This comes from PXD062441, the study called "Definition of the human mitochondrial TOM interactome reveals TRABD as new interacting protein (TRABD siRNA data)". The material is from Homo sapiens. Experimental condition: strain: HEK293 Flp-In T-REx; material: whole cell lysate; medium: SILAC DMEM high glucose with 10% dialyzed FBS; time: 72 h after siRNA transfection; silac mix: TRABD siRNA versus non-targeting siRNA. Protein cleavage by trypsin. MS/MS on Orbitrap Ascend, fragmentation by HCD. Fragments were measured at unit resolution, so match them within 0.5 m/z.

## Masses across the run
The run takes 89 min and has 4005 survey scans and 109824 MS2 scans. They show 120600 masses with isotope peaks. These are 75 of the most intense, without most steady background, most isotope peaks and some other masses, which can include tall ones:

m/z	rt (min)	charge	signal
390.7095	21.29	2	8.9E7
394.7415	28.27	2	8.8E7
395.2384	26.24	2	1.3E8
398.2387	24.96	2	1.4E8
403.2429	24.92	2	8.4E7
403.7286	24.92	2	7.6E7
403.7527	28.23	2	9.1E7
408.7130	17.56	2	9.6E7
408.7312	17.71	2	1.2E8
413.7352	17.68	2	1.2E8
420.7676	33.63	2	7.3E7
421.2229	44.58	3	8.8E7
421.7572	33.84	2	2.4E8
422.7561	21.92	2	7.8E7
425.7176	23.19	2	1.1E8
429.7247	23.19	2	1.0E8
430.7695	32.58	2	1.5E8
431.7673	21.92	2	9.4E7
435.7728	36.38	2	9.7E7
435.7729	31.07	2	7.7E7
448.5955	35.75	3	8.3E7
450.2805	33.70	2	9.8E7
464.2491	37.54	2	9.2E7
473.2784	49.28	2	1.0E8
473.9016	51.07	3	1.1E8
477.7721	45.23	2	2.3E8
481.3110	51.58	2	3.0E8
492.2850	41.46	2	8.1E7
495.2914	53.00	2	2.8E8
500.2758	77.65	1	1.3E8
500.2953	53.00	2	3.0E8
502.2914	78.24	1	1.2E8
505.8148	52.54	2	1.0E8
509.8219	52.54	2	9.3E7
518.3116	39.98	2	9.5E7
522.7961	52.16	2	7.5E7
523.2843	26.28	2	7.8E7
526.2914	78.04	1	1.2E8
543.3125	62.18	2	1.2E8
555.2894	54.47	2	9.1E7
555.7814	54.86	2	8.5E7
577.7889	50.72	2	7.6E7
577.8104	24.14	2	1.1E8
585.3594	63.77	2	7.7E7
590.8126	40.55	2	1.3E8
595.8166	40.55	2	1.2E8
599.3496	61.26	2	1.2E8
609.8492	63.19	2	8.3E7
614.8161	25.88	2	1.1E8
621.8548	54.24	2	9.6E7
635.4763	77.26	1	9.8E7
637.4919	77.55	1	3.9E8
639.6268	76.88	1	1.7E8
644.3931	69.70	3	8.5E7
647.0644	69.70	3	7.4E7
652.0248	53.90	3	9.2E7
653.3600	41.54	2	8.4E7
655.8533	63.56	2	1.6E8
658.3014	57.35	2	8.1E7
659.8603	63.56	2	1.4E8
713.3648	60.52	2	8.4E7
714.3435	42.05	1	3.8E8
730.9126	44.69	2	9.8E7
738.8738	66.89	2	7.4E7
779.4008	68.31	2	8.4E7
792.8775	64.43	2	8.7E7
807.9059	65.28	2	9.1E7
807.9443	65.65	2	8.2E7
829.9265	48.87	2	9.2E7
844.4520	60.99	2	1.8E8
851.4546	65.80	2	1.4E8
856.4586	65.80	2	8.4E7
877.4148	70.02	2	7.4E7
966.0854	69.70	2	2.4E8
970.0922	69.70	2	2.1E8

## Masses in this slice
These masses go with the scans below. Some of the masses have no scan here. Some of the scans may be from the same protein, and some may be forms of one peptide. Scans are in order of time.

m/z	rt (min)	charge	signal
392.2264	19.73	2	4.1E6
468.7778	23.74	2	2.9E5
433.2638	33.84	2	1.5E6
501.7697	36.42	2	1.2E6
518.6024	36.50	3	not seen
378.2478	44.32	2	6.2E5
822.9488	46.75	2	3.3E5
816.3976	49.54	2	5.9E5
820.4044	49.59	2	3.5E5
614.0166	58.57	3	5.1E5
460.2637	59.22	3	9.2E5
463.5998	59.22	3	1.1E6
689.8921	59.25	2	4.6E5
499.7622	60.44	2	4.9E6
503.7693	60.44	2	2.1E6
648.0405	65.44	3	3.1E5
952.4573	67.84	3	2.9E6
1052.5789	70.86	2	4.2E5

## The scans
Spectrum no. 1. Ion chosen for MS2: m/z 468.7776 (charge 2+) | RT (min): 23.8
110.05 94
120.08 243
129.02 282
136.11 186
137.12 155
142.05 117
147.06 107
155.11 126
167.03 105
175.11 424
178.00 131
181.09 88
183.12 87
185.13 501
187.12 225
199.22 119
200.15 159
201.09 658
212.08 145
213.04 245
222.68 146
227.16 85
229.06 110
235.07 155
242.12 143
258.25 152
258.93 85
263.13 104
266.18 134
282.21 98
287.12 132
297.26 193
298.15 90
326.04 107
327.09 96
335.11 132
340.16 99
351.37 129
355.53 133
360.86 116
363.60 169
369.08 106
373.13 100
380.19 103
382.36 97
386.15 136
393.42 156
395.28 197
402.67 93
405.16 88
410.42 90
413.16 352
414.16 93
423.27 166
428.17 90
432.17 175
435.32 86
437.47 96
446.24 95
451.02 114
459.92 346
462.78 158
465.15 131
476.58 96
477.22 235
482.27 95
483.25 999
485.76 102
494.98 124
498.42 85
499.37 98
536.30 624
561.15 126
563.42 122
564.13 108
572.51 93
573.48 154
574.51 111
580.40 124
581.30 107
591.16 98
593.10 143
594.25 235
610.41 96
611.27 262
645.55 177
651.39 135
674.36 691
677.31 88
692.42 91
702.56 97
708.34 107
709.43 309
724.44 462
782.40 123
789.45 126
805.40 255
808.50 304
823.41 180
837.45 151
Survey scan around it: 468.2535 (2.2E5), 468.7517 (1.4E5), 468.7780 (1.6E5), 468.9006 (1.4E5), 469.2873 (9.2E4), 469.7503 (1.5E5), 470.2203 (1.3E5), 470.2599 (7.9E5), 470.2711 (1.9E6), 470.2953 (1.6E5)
Candidate: VLIQPSNR[Label:13C(6)15N(4)]
Certainty: confident, 99%
Peak labels: 185.13 = y1 or a2, 386.15 = y3, 459.92 = prec-H2O++, 483.25 = y4, 611.27 = y5, 724.44 = y6, 837.45 = y7

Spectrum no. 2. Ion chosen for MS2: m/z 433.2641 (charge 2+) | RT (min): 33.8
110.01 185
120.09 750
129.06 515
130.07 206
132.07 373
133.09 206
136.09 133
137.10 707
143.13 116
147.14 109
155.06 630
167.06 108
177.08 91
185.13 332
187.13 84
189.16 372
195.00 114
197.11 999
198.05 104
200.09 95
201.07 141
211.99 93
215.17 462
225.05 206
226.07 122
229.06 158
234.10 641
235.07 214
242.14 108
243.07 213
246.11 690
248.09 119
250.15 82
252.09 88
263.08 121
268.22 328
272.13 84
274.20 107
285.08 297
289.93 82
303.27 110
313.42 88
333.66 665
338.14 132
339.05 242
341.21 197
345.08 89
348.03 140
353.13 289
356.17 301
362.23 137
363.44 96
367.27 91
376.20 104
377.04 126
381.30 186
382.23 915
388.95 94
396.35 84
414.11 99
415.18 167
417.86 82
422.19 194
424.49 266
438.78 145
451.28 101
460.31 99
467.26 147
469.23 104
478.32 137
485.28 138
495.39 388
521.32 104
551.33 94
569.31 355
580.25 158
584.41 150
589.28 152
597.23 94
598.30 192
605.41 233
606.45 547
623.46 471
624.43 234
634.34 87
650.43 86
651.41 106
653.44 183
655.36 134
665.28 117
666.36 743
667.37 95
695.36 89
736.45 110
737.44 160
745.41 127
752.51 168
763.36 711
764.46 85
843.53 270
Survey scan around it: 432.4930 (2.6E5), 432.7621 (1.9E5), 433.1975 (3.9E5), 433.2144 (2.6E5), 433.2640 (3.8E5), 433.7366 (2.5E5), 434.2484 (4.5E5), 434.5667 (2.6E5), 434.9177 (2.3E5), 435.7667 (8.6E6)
Candidate: EIQNLIK[Label:13C(6)15N(2)]
Certainty: tentative, 50%
Other possibilities: ELQNLLK[Label:13C(6)15N(2)] - tentative, 50%
Mass alone cannot separate the I and L versions.
Peak labels, assuming the first: 137.10 = y1-H2O, 155.06 = y1, 215.17 = a2, 225.05 = b2-H2O, 243.07 = b2, 268.22 = y2, 353.13 = b3-H2O, 381.30 = y3, 424.49 = prec-H2O++, 467.26 = b4-H2O, 485.28 = b4, 495.39 = y4, 598.30 = b5, 623.46 = y5, 624.43 = y5 M+1, 736.45 = y6

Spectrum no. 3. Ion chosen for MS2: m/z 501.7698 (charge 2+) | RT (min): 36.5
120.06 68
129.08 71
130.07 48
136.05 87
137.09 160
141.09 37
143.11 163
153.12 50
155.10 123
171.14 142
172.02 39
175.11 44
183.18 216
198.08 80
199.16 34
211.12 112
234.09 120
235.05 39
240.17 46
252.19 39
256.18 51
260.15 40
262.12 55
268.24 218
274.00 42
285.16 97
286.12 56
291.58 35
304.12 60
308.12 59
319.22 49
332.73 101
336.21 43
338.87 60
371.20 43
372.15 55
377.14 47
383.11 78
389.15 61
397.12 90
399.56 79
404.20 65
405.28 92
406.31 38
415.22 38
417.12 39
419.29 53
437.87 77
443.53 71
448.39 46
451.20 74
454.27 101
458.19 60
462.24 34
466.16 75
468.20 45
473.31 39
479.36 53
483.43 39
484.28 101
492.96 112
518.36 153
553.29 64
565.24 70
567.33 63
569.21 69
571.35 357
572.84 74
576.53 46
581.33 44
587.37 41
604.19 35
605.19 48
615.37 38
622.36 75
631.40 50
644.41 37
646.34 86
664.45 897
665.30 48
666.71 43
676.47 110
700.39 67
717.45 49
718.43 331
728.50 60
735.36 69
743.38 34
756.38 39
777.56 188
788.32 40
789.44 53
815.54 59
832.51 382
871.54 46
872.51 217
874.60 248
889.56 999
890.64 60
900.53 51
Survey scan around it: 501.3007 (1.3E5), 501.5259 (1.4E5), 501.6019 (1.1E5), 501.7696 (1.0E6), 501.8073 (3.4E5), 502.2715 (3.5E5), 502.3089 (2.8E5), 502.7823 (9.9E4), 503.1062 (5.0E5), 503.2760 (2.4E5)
Candidate: IGNFSTDIK[Label:13C(6)15N(2)]
Certainty: confident, 99%
Peak labels: 120.06 = immonium F, 137.09 = y1-H2O, 143.11 = a2, 153.12 = b2-H2O, 155.10 = y1, 171.14 = b2, 268.24 = y2, 285.16 = b3, 415.22 = b4-NH3, 484.28 = y4, 492.96 = prec-H2O++, 553.29 = y5-H2O, 571.35 = y5, 700.39 = y6-H2O, 718.43 = y6, 735.36 = b7, 832.51 = y7, 872.51 = y8-NH3, 889.56 = y8, 890.64 = y8 M+1

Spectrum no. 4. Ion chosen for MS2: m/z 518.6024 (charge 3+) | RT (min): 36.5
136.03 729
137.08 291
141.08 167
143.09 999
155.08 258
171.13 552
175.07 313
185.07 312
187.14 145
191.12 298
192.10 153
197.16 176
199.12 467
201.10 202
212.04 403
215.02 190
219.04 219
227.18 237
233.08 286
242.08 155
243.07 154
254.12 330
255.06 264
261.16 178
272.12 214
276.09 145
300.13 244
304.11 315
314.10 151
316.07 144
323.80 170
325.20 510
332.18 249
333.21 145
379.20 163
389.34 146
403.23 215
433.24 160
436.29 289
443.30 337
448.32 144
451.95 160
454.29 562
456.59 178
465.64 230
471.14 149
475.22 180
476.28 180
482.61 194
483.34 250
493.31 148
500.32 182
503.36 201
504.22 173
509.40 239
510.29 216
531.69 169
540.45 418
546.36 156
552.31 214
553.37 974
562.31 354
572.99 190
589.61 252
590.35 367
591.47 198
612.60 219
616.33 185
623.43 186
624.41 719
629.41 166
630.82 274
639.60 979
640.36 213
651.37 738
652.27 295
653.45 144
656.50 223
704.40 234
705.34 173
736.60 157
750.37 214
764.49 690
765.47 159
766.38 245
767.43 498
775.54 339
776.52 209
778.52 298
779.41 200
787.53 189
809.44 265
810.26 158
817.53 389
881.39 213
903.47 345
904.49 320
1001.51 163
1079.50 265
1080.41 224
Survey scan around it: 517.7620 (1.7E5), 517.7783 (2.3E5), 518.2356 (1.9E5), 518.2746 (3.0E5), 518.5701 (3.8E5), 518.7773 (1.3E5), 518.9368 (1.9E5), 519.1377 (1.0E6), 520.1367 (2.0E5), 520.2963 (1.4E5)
Candidate: K[Label:13C(6)15N(2)]LENC[Carbamidomethyl]NYAVELGK[Label:13C(6)15N(2)]
Certainty: leaning, 65%
Other possibilities: K[Label:13C(6)15N(2)]IENC[Carbamidomethyl]NYAVELGK[Label:13C(6)15N(2)] - doubtful, 30%
Mass alone cannot separate the I and L versions.
Peak labels, assuming the first: 136.03 = immonium Y, 155.08 = y1, 212.04 = y2, 325.20 = y3, 379.20 = b3, 436.29 = y4-H2O, 454.29 = y4, 465.64 = b7++, 476.28 = b4-NH3, 493.31 = b4, 553.37 = y5, 624.41 = y6, 767.43 = b6, 787.53 = y7, 1001.51 = b8

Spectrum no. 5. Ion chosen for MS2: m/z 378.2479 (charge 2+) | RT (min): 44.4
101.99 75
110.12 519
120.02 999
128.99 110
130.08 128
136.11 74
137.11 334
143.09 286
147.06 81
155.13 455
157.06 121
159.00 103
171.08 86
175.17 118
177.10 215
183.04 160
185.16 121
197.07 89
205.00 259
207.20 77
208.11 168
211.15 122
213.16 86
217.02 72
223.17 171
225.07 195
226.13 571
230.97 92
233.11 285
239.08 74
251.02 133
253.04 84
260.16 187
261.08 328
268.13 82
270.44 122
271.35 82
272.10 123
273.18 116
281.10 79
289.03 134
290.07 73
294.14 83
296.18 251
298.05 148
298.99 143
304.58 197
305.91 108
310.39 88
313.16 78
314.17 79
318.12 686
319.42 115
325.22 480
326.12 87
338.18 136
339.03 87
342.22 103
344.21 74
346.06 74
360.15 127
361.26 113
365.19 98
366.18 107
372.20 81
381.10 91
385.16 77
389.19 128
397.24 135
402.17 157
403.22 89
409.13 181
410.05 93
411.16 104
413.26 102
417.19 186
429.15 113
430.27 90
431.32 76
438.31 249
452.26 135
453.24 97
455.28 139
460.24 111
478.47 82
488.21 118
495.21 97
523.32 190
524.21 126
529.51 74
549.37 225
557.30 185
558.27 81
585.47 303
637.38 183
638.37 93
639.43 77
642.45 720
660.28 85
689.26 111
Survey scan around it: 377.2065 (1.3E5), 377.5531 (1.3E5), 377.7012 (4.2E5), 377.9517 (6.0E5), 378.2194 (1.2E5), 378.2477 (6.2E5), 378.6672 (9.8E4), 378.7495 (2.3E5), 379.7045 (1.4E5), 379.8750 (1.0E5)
Candidate: LGFLVAK[Label:13C(6)15N(2)]
Certainty: confident, 99%
Peak labels: 120.02 = immonium F, 137.11 = y1-H2O, 143.09 = a2, 155.13 = y1, 171.08 = b2, 208.11 = y2-H2O, 226.13 = y2, 318.12 = b3, 325.22 = y3, 413.26 = b4-H2O, 438.31 = y4, 585.47 = y5, 642.45 = y6

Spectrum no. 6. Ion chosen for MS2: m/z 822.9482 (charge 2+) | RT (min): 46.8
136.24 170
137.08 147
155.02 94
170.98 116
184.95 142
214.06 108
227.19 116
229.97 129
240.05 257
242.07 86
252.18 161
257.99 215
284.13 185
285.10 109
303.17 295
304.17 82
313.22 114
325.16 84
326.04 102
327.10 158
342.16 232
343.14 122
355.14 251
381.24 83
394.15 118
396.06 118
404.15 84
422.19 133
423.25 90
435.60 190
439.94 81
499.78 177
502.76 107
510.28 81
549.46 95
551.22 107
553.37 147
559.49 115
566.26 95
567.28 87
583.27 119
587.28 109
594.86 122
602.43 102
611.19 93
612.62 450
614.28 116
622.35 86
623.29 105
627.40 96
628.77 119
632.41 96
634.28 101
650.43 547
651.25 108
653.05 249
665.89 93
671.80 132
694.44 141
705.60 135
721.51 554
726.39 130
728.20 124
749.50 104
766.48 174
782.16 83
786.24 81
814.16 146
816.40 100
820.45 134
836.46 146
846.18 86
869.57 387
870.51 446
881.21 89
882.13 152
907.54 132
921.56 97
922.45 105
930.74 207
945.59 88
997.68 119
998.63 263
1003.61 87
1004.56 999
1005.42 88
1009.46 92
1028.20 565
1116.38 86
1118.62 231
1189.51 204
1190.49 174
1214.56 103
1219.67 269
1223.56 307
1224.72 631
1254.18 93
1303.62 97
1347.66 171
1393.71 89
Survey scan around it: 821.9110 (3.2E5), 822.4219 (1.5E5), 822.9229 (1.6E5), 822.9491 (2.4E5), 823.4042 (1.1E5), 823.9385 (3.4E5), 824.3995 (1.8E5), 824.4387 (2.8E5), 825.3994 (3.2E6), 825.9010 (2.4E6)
Candidate: ALIGATNPADAPPGTIR[Label:13C(6)15N(4)]
Certainty: confident, 99%
Peak labels: 355.14 = b4, 381.24 = y3-H2O, 502.76 = y10++, 553.37 = y5, 623.29 = b7-H2O, 632.41 = y6-H2O, 650.43 = y6, 651.25 = y6 M+1, 721.51 = y7, 814.16 = prec-H2O++, 836.46 = y8, 907.54 = y9, 1004.56 = y10, 1005.42 = y10 M+1, 1118.62 = y11, 1219.67 = y12, 1347.66 = y14 or b15

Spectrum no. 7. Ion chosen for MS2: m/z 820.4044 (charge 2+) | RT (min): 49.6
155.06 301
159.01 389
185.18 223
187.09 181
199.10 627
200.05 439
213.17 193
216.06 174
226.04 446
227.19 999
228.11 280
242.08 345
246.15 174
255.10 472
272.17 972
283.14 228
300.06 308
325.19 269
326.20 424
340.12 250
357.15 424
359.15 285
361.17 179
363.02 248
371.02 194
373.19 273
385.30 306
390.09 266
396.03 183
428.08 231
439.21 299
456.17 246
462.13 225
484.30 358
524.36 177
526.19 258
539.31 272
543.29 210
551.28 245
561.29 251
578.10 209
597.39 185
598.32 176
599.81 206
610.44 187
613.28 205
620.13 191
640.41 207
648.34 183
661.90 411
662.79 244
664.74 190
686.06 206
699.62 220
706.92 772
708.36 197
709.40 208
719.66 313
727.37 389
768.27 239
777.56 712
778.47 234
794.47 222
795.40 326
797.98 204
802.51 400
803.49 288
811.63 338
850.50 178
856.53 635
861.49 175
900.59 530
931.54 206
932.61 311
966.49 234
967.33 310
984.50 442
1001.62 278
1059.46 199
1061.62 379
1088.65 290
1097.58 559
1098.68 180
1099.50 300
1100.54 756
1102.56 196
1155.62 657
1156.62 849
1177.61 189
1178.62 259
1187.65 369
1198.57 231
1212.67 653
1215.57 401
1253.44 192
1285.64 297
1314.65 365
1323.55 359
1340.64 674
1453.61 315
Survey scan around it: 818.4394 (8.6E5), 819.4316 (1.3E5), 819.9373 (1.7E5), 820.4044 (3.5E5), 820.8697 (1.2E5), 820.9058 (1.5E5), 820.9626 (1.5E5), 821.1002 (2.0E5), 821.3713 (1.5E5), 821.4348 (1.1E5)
Candidate: WLQDLQEENESLK[Label:13C(6)15N(2)]
Certainty: confident, 99%
Peak labels: 155.06 = y1, 272.17 = a2, 300.06 = b2, 484.30 = y4, 526.19 = b4-NH3, 543.29 = b4, 598.32 = y5, 709.40 = y6-H2O, 727.37 = y6, 811.63 = prec-H2O++, 856.53 = y7, 966.49 = y8-H2O, 984.50 = y8, 1097.58 = y9, 1098.68 = y9 M+1, 1156.62 = b9, 1212.67 = y10, 1285.64 = b10, 1340.64 = y11, 1453.61 = y12

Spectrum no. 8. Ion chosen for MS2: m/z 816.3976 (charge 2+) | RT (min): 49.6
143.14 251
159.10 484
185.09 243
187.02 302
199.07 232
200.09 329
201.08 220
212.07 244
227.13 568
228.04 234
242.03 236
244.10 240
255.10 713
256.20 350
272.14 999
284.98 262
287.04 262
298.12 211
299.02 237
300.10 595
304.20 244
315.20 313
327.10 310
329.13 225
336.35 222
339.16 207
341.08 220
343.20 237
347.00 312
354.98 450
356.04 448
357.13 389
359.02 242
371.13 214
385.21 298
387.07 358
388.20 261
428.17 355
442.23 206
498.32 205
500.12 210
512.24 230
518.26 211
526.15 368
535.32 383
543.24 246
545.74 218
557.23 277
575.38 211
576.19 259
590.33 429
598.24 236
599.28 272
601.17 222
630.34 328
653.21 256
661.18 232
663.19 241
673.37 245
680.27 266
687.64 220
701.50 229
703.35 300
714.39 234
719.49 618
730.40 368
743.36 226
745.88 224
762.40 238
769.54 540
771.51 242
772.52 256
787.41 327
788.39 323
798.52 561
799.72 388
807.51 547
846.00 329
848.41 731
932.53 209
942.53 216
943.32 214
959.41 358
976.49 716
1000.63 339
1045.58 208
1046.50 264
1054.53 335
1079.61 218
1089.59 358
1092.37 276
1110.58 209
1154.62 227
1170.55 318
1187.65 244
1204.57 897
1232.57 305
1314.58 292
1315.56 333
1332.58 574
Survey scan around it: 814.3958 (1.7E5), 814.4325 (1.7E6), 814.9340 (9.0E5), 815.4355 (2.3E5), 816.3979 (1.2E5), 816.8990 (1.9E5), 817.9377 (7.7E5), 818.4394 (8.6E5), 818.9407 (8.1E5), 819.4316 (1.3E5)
Against scan 7, the neutral mass is about 8.01 Da lighter. The peaks in common include that scan's b2 and b4. Moved by the same mass: scan 7's y5 to 590.33, y6 to 719.49, y7 to 848.41, y8 to 976.49, y9 to 1089.59.
Candidate: WLQDLQEENESLK
Certainty: confident, 99%
Peak labels: 272.14 = a2, 300.10 = b2, 428.17 = b3, 543.24 = b4, 590.33 = y5, 719.49 = y6, 807.51 = prec-H2O++, 848.41 = y7, 976.49 = y8, 1089.59 = y9, 1204.57 = y10, 1314.58 = y11-H2O, 1332.58 = y11

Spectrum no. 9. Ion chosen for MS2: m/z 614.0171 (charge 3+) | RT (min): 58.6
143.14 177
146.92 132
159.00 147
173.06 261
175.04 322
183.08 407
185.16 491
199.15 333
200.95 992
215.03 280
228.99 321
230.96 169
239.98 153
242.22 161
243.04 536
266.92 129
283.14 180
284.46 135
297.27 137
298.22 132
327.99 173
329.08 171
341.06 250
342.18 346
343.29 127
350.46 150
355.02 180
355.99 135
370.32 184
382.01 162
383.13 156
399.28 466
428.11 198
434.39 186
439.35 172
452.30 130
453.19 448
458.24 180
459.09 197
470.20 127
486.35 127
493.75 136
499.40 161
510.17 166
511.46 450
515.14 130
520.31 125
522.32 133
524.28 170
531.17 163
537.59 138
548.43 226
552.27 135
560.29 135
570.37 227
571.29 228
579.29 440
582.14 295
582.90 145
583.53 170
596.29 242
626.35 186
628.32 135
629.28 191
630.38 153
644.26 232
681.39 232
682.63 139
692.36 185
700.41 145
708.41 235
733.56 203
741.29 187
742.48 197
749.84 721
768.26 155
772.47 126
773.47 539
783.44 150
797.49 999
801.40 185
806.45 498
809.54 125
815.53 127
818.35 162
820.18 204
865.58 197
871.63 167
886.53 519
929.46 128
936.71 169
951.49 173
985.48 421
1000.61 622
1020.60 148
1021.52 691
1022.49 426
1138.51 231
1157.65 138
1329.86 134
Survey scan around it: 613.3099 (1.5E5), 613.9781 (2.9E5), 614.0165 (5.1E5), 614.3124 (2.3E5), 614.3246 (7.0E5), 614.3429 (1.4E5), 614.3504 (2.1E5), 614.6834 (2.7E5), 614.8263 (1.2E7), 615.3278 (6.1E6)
Candidate: EVIDLLK[Label:13C(6)15N(2)]PDQVEGIQK[Label:13C(6)15N(2)]
Certainty: confident, 99%
Peak labels: 200.95 = a2, 228.99 = b2, 283.14 = y2, 342.18 = b3, 453.19 = y4, 459.09 = b8++, 511.46 = y9++, 552.27 = b5-H2O, 570.37 = b5 or y10-H2O++, 579.29 = y10++, 582.14 = y5, 681.39 = y6, 692.36 = y12++, 749.84 = y13++, 801.40 = b7-H2O, 806.45 = y14++, 809.54 = y7, 1021.52 = y9, 1022.49 = y9 M+1, 1157.65 = y10

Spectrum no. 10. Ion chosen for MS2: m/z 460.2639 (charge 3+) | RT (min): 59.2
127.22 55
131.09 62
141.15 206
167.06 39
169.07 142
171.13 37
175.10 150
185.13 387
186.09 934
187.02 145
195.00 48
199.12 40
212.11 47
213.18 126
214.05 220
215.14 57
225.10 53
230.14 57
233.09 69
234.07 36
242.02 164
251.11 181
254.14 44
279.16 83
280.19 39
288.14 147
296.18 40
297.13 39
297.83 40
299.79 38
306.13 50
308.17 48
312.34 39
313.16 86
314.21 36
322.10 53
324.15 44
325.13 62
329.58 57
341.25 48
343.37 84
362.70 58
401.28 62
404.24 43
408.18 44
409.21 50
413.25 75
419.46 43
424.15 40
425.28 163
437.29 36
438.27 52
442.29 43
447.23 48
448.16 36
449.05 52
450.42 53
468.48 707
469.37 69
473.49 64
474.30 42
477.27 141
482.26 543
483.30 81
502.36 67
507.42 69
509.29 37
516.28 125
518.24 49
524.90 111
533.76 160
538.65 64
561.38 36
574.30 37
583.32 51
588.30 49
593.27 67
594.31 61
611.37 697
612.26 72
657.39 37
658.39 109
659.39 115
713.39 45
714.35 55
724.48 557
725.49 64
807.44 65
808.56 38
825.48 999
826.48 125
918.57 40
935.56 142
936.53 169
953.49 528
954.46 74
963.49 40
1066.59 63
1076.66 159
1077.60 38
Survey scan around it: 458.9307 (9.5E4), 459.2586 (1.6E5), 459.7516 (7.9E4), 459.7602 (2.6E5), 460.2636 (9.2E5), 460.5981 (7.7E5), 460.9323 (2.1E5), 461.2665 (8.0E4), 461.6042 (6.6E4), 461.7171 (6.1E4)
Candidate: NVVLQTLEGHLR
Certainty: confident, 99%
Peak labels: 175.10 = y1, 186.09 = a2, 213.18 = y3++, 214.05 = b2, 288.14 = y2, 296.18 = b3-NH3, 313.16 = b3, 362.70 = y6++, 409.21 = b4-NH3, 413.25 = y7++, 425.28 = y3, 468.48 = y8-H2O++ or b9-H2O++, 477.27 = y8++, 482.26 = y4, 483.30 = y4 M+1, 524.90 = y9-H2O++, 533.76 = y9++, 583.32 = y10++, 593.27 = y5-H2O, 611.37 = y5, 612.26 = y5 M+1, 724.48 = y6, 725.49 = y6 M+1, 825.48 = y7, 826.48 = y7 M+1, 936.53 = b9-H2O or y8-NH3, 953.49 = y8, 1066.59 = y9

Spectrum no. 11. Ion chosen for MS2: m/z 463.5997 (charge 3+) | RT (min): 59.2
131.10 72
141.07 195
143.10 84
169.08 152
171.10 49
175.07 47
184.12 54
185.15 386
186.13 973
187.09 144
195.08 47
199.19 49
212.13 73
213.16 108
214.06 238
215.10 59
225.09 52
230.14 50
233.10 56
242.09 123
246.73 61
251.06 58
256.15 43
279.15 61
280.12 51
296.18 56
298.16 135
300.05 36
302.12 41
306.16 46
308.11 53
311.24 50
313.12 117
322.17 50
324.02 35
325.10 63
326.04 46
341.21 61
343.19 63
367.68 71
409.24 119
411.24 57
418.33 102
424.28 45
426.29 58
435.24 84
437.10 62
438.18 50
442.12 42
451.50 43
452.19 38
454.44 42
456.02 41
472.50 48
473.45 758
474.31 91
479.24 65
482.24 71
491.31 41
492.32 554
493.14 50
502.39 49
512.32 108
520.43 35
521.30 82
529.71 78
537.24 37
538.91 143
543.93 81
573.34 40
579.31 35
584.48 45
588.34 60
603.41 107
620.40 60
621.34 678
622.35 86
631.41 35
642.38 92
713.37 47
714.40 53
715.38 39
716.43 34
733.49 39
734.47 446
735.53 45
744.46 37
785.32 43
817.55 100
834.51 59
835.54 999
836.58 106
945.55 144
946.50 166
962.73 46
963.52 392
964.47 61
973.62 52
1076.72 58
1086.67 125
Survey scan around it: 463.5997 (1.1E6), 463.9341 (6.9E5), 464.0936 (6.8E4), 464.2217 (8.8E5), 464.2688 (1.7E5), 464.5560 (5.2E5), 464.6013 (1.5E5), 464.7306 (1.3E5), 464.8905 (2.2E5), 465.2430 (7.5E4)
Relative to scan 10, the neutral mass is about 10.01 Da heavier. Recurring here: scan 10's b2 and b3. Shifted by that mass: that scan's y1 to 185.15, y2 to 298.16, y3 to 435.24, y4 to 492.32, y5 to 621.34.
Candidate: NVVLQTLEGHLR[Label:13C(6)15N(4)]
Certainty: confident, 99%
Peak labels: 185.15 = y1, 186.13 = a2, 214.06 = b2, 296.18 = b3-NH3, 298.16 = y2, 313.12 = b3, 367.68 = y6++, 409.24 = b4-NH3 or y7-H2O++, 418.33 = y7++, 426.29 = b4, 435.24 = y3, 473.45 = y8-H2O++, 482.24 = y8++, 492.32 = y4, 493.14 = y4 M+1, 538.91 = y9++, 588.34 = y10++, 621.34 = y5, 622.35 = y5 M+1, 734.47 = y6, 735.53 = y6 M+1, 835.54 = y7, 836.58 = y7 M+1, 945.55 = y8-H2O, 946.50 = y8-NH3, 963.52 = y8, 964.47 = y8 M+1

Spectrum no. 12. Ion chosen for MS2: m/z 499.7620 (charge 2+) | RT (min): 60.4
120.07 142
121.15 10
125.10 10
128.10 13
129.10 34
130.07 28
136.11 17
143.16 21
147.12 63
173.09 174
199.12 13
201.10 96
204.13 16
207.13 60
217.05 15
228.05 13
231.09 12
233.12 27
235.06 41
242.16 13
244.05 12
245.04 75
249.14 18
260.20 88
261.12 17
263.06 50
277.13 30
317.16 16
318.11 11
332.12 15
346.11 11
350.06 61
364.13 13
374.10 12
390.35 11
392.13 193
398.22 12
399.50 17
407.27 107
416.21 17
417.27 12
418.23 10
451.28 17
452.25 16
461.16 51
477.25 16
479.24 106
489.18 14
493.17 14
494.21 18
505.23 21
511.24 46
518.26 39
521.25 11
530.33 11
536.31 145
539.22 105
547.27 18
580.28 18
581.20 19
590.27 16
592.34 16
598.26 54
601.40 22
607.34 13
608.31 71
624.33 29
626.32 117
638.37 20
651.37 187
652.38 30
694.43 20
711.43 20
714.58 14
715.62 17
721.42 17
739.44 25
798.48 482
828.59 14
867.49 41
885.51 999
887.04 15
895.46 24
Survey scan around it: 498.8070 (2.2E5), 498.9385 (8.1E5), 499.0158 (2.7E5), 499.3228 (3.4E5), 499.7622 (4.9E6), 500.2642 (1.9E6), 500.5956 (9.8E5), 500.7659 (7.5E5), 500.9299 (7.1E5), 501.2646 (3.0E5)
Candidate: ISFDEFIK
Certainty: confident, 99%
Peak labels: 120.07 = immonium F, 129.10 = y1-H2O, 147.12 = y1, 173.09 = a2, 201.10 = b2, 260.20 = y2, 407.27 = y3, 518.26 = y4-H2O, 536.31 = y4, 651.37 = y5, 652.38 = y5 M+1, 711.43 = a6, 739.44 = b6, 798.48 = y6, 867.49 = y7-H2O, 885.51 = y7

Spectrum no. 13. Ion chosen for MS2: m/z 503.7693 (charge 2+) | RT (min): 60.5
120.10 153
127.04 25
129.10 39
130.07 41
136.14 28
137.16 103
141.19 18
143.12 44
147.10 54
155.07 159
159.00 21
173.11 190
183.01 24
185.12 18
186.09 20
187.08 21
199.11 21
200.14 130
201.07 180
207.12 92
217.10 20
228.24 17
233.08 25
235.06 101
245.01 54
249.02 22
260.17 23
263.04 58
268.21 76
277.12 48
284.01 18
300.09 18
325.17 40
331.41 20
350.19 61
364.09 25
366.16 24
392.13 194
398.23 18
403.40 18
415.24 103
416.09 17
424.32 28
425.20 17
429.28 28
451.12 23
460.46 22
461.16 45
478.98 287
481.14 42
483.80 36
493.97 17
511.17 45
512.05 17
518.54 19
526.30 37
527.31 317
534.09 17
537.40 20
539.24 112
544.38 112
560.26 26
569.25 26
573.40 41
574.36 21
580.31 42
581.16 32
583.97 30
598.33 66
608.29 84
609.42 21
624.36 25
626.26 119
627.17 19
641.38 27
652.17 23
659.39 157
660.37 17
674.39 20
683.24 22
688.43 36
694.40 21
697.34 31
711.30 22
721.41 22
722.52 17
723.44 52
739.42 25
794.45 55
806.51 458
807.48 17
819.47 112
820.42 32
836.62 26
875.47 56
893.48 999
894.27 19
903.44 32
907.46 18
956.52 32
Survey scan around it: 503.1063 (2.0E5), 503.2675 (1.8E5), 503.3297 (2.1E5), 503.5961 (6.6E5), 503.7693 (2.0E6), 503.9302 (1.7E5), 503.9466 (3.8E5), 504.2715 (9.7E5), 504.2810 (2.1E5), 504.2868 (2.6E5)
Compared with scan 12, this peptide measures about 8.01 Da heavier. Shared peaks include that scan's b2 and b6. Moved by the same mass: scan 12's y1 to 155.07, y2 to 268.21, y3 to 415.24, y4 to 544.38, y5 to 659.39.
Candidate: ISFDEFIK[Label:13C(6)15N(2)]
Certainty: confident, 99%
Peak labels: 120.10 = immonium F, 137.16 = y1-H2O, 155.07 = y1, 173.11 = a2, 201.07 = b2, 268.21 = y2, 415.24 = y3, 416.09 = y3 M+1, 526.30 = y4-H2O, 527.31 = y4-NH3, 544.38 = y4, 641.38 = y5-H2O, 659.39 = y5, 660.37 = y5 M+1, 711.30 = a6, 721.41 = b6-H2O, 739.42 = b6, 806.51 = y6, 807.48 = y6 M+1, 875.47 = y7-H2O, 893.48 = y7

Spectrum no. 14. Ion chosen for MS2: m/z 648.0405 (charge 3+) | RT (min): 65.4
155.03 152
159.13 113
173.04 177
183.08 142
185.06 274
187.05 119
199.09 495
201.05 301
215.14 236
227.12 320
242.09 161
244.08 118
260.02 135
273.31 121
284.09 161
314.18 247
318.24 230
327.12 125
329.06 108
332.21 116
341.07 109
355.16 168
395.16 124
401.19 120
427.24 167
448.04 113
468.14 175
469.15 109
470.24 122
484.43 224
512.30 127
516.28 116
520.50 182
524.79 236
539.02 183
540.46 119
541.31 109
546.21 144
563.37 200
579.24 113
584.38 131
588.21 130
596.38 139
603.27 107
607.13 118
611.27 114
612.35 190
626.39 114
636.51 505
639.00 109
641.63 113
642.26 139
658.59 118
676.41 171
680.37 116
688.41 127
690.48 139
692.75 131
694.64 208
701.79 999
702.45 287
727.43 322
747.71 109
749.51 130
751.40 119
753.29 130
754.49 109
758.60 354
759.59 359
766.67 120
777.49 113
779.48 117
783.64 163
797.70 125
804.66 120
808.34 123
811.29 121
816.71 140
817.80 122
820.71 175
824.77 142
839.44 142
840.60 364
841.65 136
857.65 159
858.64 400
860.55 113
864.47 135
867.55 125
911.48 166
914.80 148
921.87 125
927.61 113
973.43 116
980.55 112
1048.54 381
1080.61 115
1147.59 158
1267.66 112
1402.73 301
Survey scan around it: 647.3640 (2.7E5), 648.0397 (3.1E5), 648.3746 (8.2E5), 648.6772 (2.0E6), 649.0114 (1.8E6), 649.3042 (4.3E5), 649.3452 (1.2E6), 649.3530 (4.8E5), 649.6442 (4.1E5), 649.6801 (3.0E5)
Candidate: LLAELPASVHALTGVDLSK[Label:13C(6)15N(2)]
Certainty: confident, 99%
Peak labels: 155.03 = y1, 199.09 = a2, 227.12 = b2, 242.09 = y2, 355.16 = y3, 427.24 = b4, 470.24 = y4, 512.30 = a5, 524.79 = y10++, 626.39 = y6, 642.26 = prec-H2O+++, 680.37 = a7, 701.79 = y14++, 727.43 = y7, 758.60 = y15++, 840.60 = y8, 841.65 = y8 M+1, 858.64 = y17++, 911.48 = y9, 1048.54 = y10, 1147.59 = y11, 1402.73 = y14

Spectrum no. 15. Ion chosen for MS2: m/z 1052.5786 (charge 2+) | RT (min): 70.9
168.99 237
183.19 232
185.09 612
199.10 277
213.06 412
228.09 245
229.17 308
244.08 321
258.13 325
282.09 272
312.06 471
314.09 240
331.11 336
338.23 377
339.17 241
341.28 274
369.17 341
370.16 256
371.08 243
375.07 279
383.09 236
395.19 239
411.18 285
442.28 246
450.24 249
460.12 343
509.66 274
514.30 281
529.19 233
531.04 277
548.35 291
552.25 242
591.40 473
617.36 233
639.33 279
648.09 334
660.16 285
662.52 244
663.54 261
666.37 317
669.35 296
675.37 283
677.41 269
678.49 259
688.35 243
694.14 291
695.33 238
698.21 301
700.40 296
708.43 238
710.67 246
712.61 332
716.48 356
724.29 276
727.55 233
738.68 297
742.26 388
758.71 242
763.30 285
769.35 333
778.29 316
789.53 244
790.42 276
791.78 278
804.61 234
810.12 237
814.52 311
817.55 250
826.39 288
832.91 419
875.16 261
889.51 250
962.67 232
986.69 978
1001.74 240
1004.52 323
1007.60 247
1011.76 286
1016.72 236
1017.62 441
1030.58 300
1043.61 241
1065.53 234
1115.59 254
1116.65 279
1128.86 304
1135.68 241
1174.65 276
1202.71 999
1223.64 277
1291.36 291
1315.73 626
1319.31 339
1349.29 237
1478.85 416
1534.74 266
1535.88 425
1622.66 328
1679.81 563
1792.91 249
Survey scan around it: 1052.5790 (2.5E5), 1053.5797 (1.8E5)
Candidate: VLVLGSGYISEPVLEYLSR[Label:13C(6)15N(4)]
Certainty: confident, 99%
Peak labels: 185.09 = y1 or a2, 213.06 = b2, 312.06 = b3, 548.35 = y4, 677.41 = y5, 789.53 = b8, 790.42 = y6, 889.51 = y7, 986.69 = y8, 1043.61 = prec-H2O++, 1115.59 = y9, 1202.71 = y10, 1315.73 = y11, 1478.85 = y12, 1535.88 = y13, 1622.66 = y14, 1679.81 = y15, 1792.91 = y16

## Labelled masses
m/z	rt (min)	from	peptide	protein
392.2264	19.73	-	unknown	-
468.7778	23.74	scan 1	VLIQPSNR[Label:13C(6)15N(4)]	AASS
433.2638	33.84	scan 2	EIQNLIK[Label:13C(6)15N(2)] (I or L uncertain)	KTN1 (or a close relative)
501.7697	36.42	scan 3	IGNFSTDIK[Label:13C(6)15N(2)]	LCP1
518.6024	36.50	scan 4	K[Label:13C(6)15N(2)]LENC[Carbamidomethyl]NYAVELGK[Label:13C(6)15N(2)] (I or L uncertain)	LCP1 (or a close relative)
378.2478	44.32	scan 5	LGFLVAK[Label:13C(6)15N(2)]	AASS (or a close relative)
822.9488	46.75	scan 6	ALIGATNPADAPPGTIR[Label:13C(6)15N(4)]	NME3
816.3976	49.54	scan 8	WLQDLQEENESLK	KTN1
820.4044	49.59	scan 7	WLQDLQEENESLK[Label:13C(6)15N(2)]	KTN1
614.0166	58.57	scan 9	EVIDLLK[Label:13C(6)15N(2)]PDQVEGIQK[Label:13C(6)15N(2)]	KTN1
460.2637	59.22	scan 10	NVVLQTLEGHLR	FLOT2
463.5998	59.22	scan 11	NVVLQTLEGHLR[Label:13C(6)15N(4)]	FLOT2
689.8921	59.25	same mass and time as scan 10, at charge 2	NVVLQTLEGHLR	FLOT2
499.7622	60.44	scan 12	ISFDEFIK	LCP1
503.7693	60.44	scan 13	ISFDEFIK[Label:13C(6)15N(2)]	LCP1
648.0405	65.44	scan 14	LLAELPASVHALTGVDLSK[Label:13C(6)15N(2)]	FLOT2
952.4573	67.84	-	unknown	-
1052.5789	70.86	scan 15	VLVLGSGYISEPVLEYLSR[Label:13C(6)15N(4)]	AASS

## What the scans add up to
- Scans 1, 5 and 15: 3 peptides of Alpha-aminoadipic semialdehyde synthase, mitochondrial (AASS, Q9UDR5). These scans cover residues 57-64, 483-501 and 540-546 of its 926 residues. 1 of the peptides could also come from a close relative.
- Scans 2, 7, 8 and 9: 3 peptides of Kinectin (KTN1, Q86UP2). These scans cover residues 250-265, 864-870 and 896-908 of its 1357 residues. 1 of the peptides could also come from a close relative.
- Scans 3, 4, 12 and 13: 3 peptides of Plastin-2 (LCP1, P13796). These scans cover residues 69-76, 286-294 and 456-468 of its 627 residues. 1 of the peptides could also come from a close relative.
- Scans 10, 11 and 14: 2 peptides of Flotillin-2 (FLOT2, Q14254). These scans cover residues 101-112 and 398-416 of its 428 residues.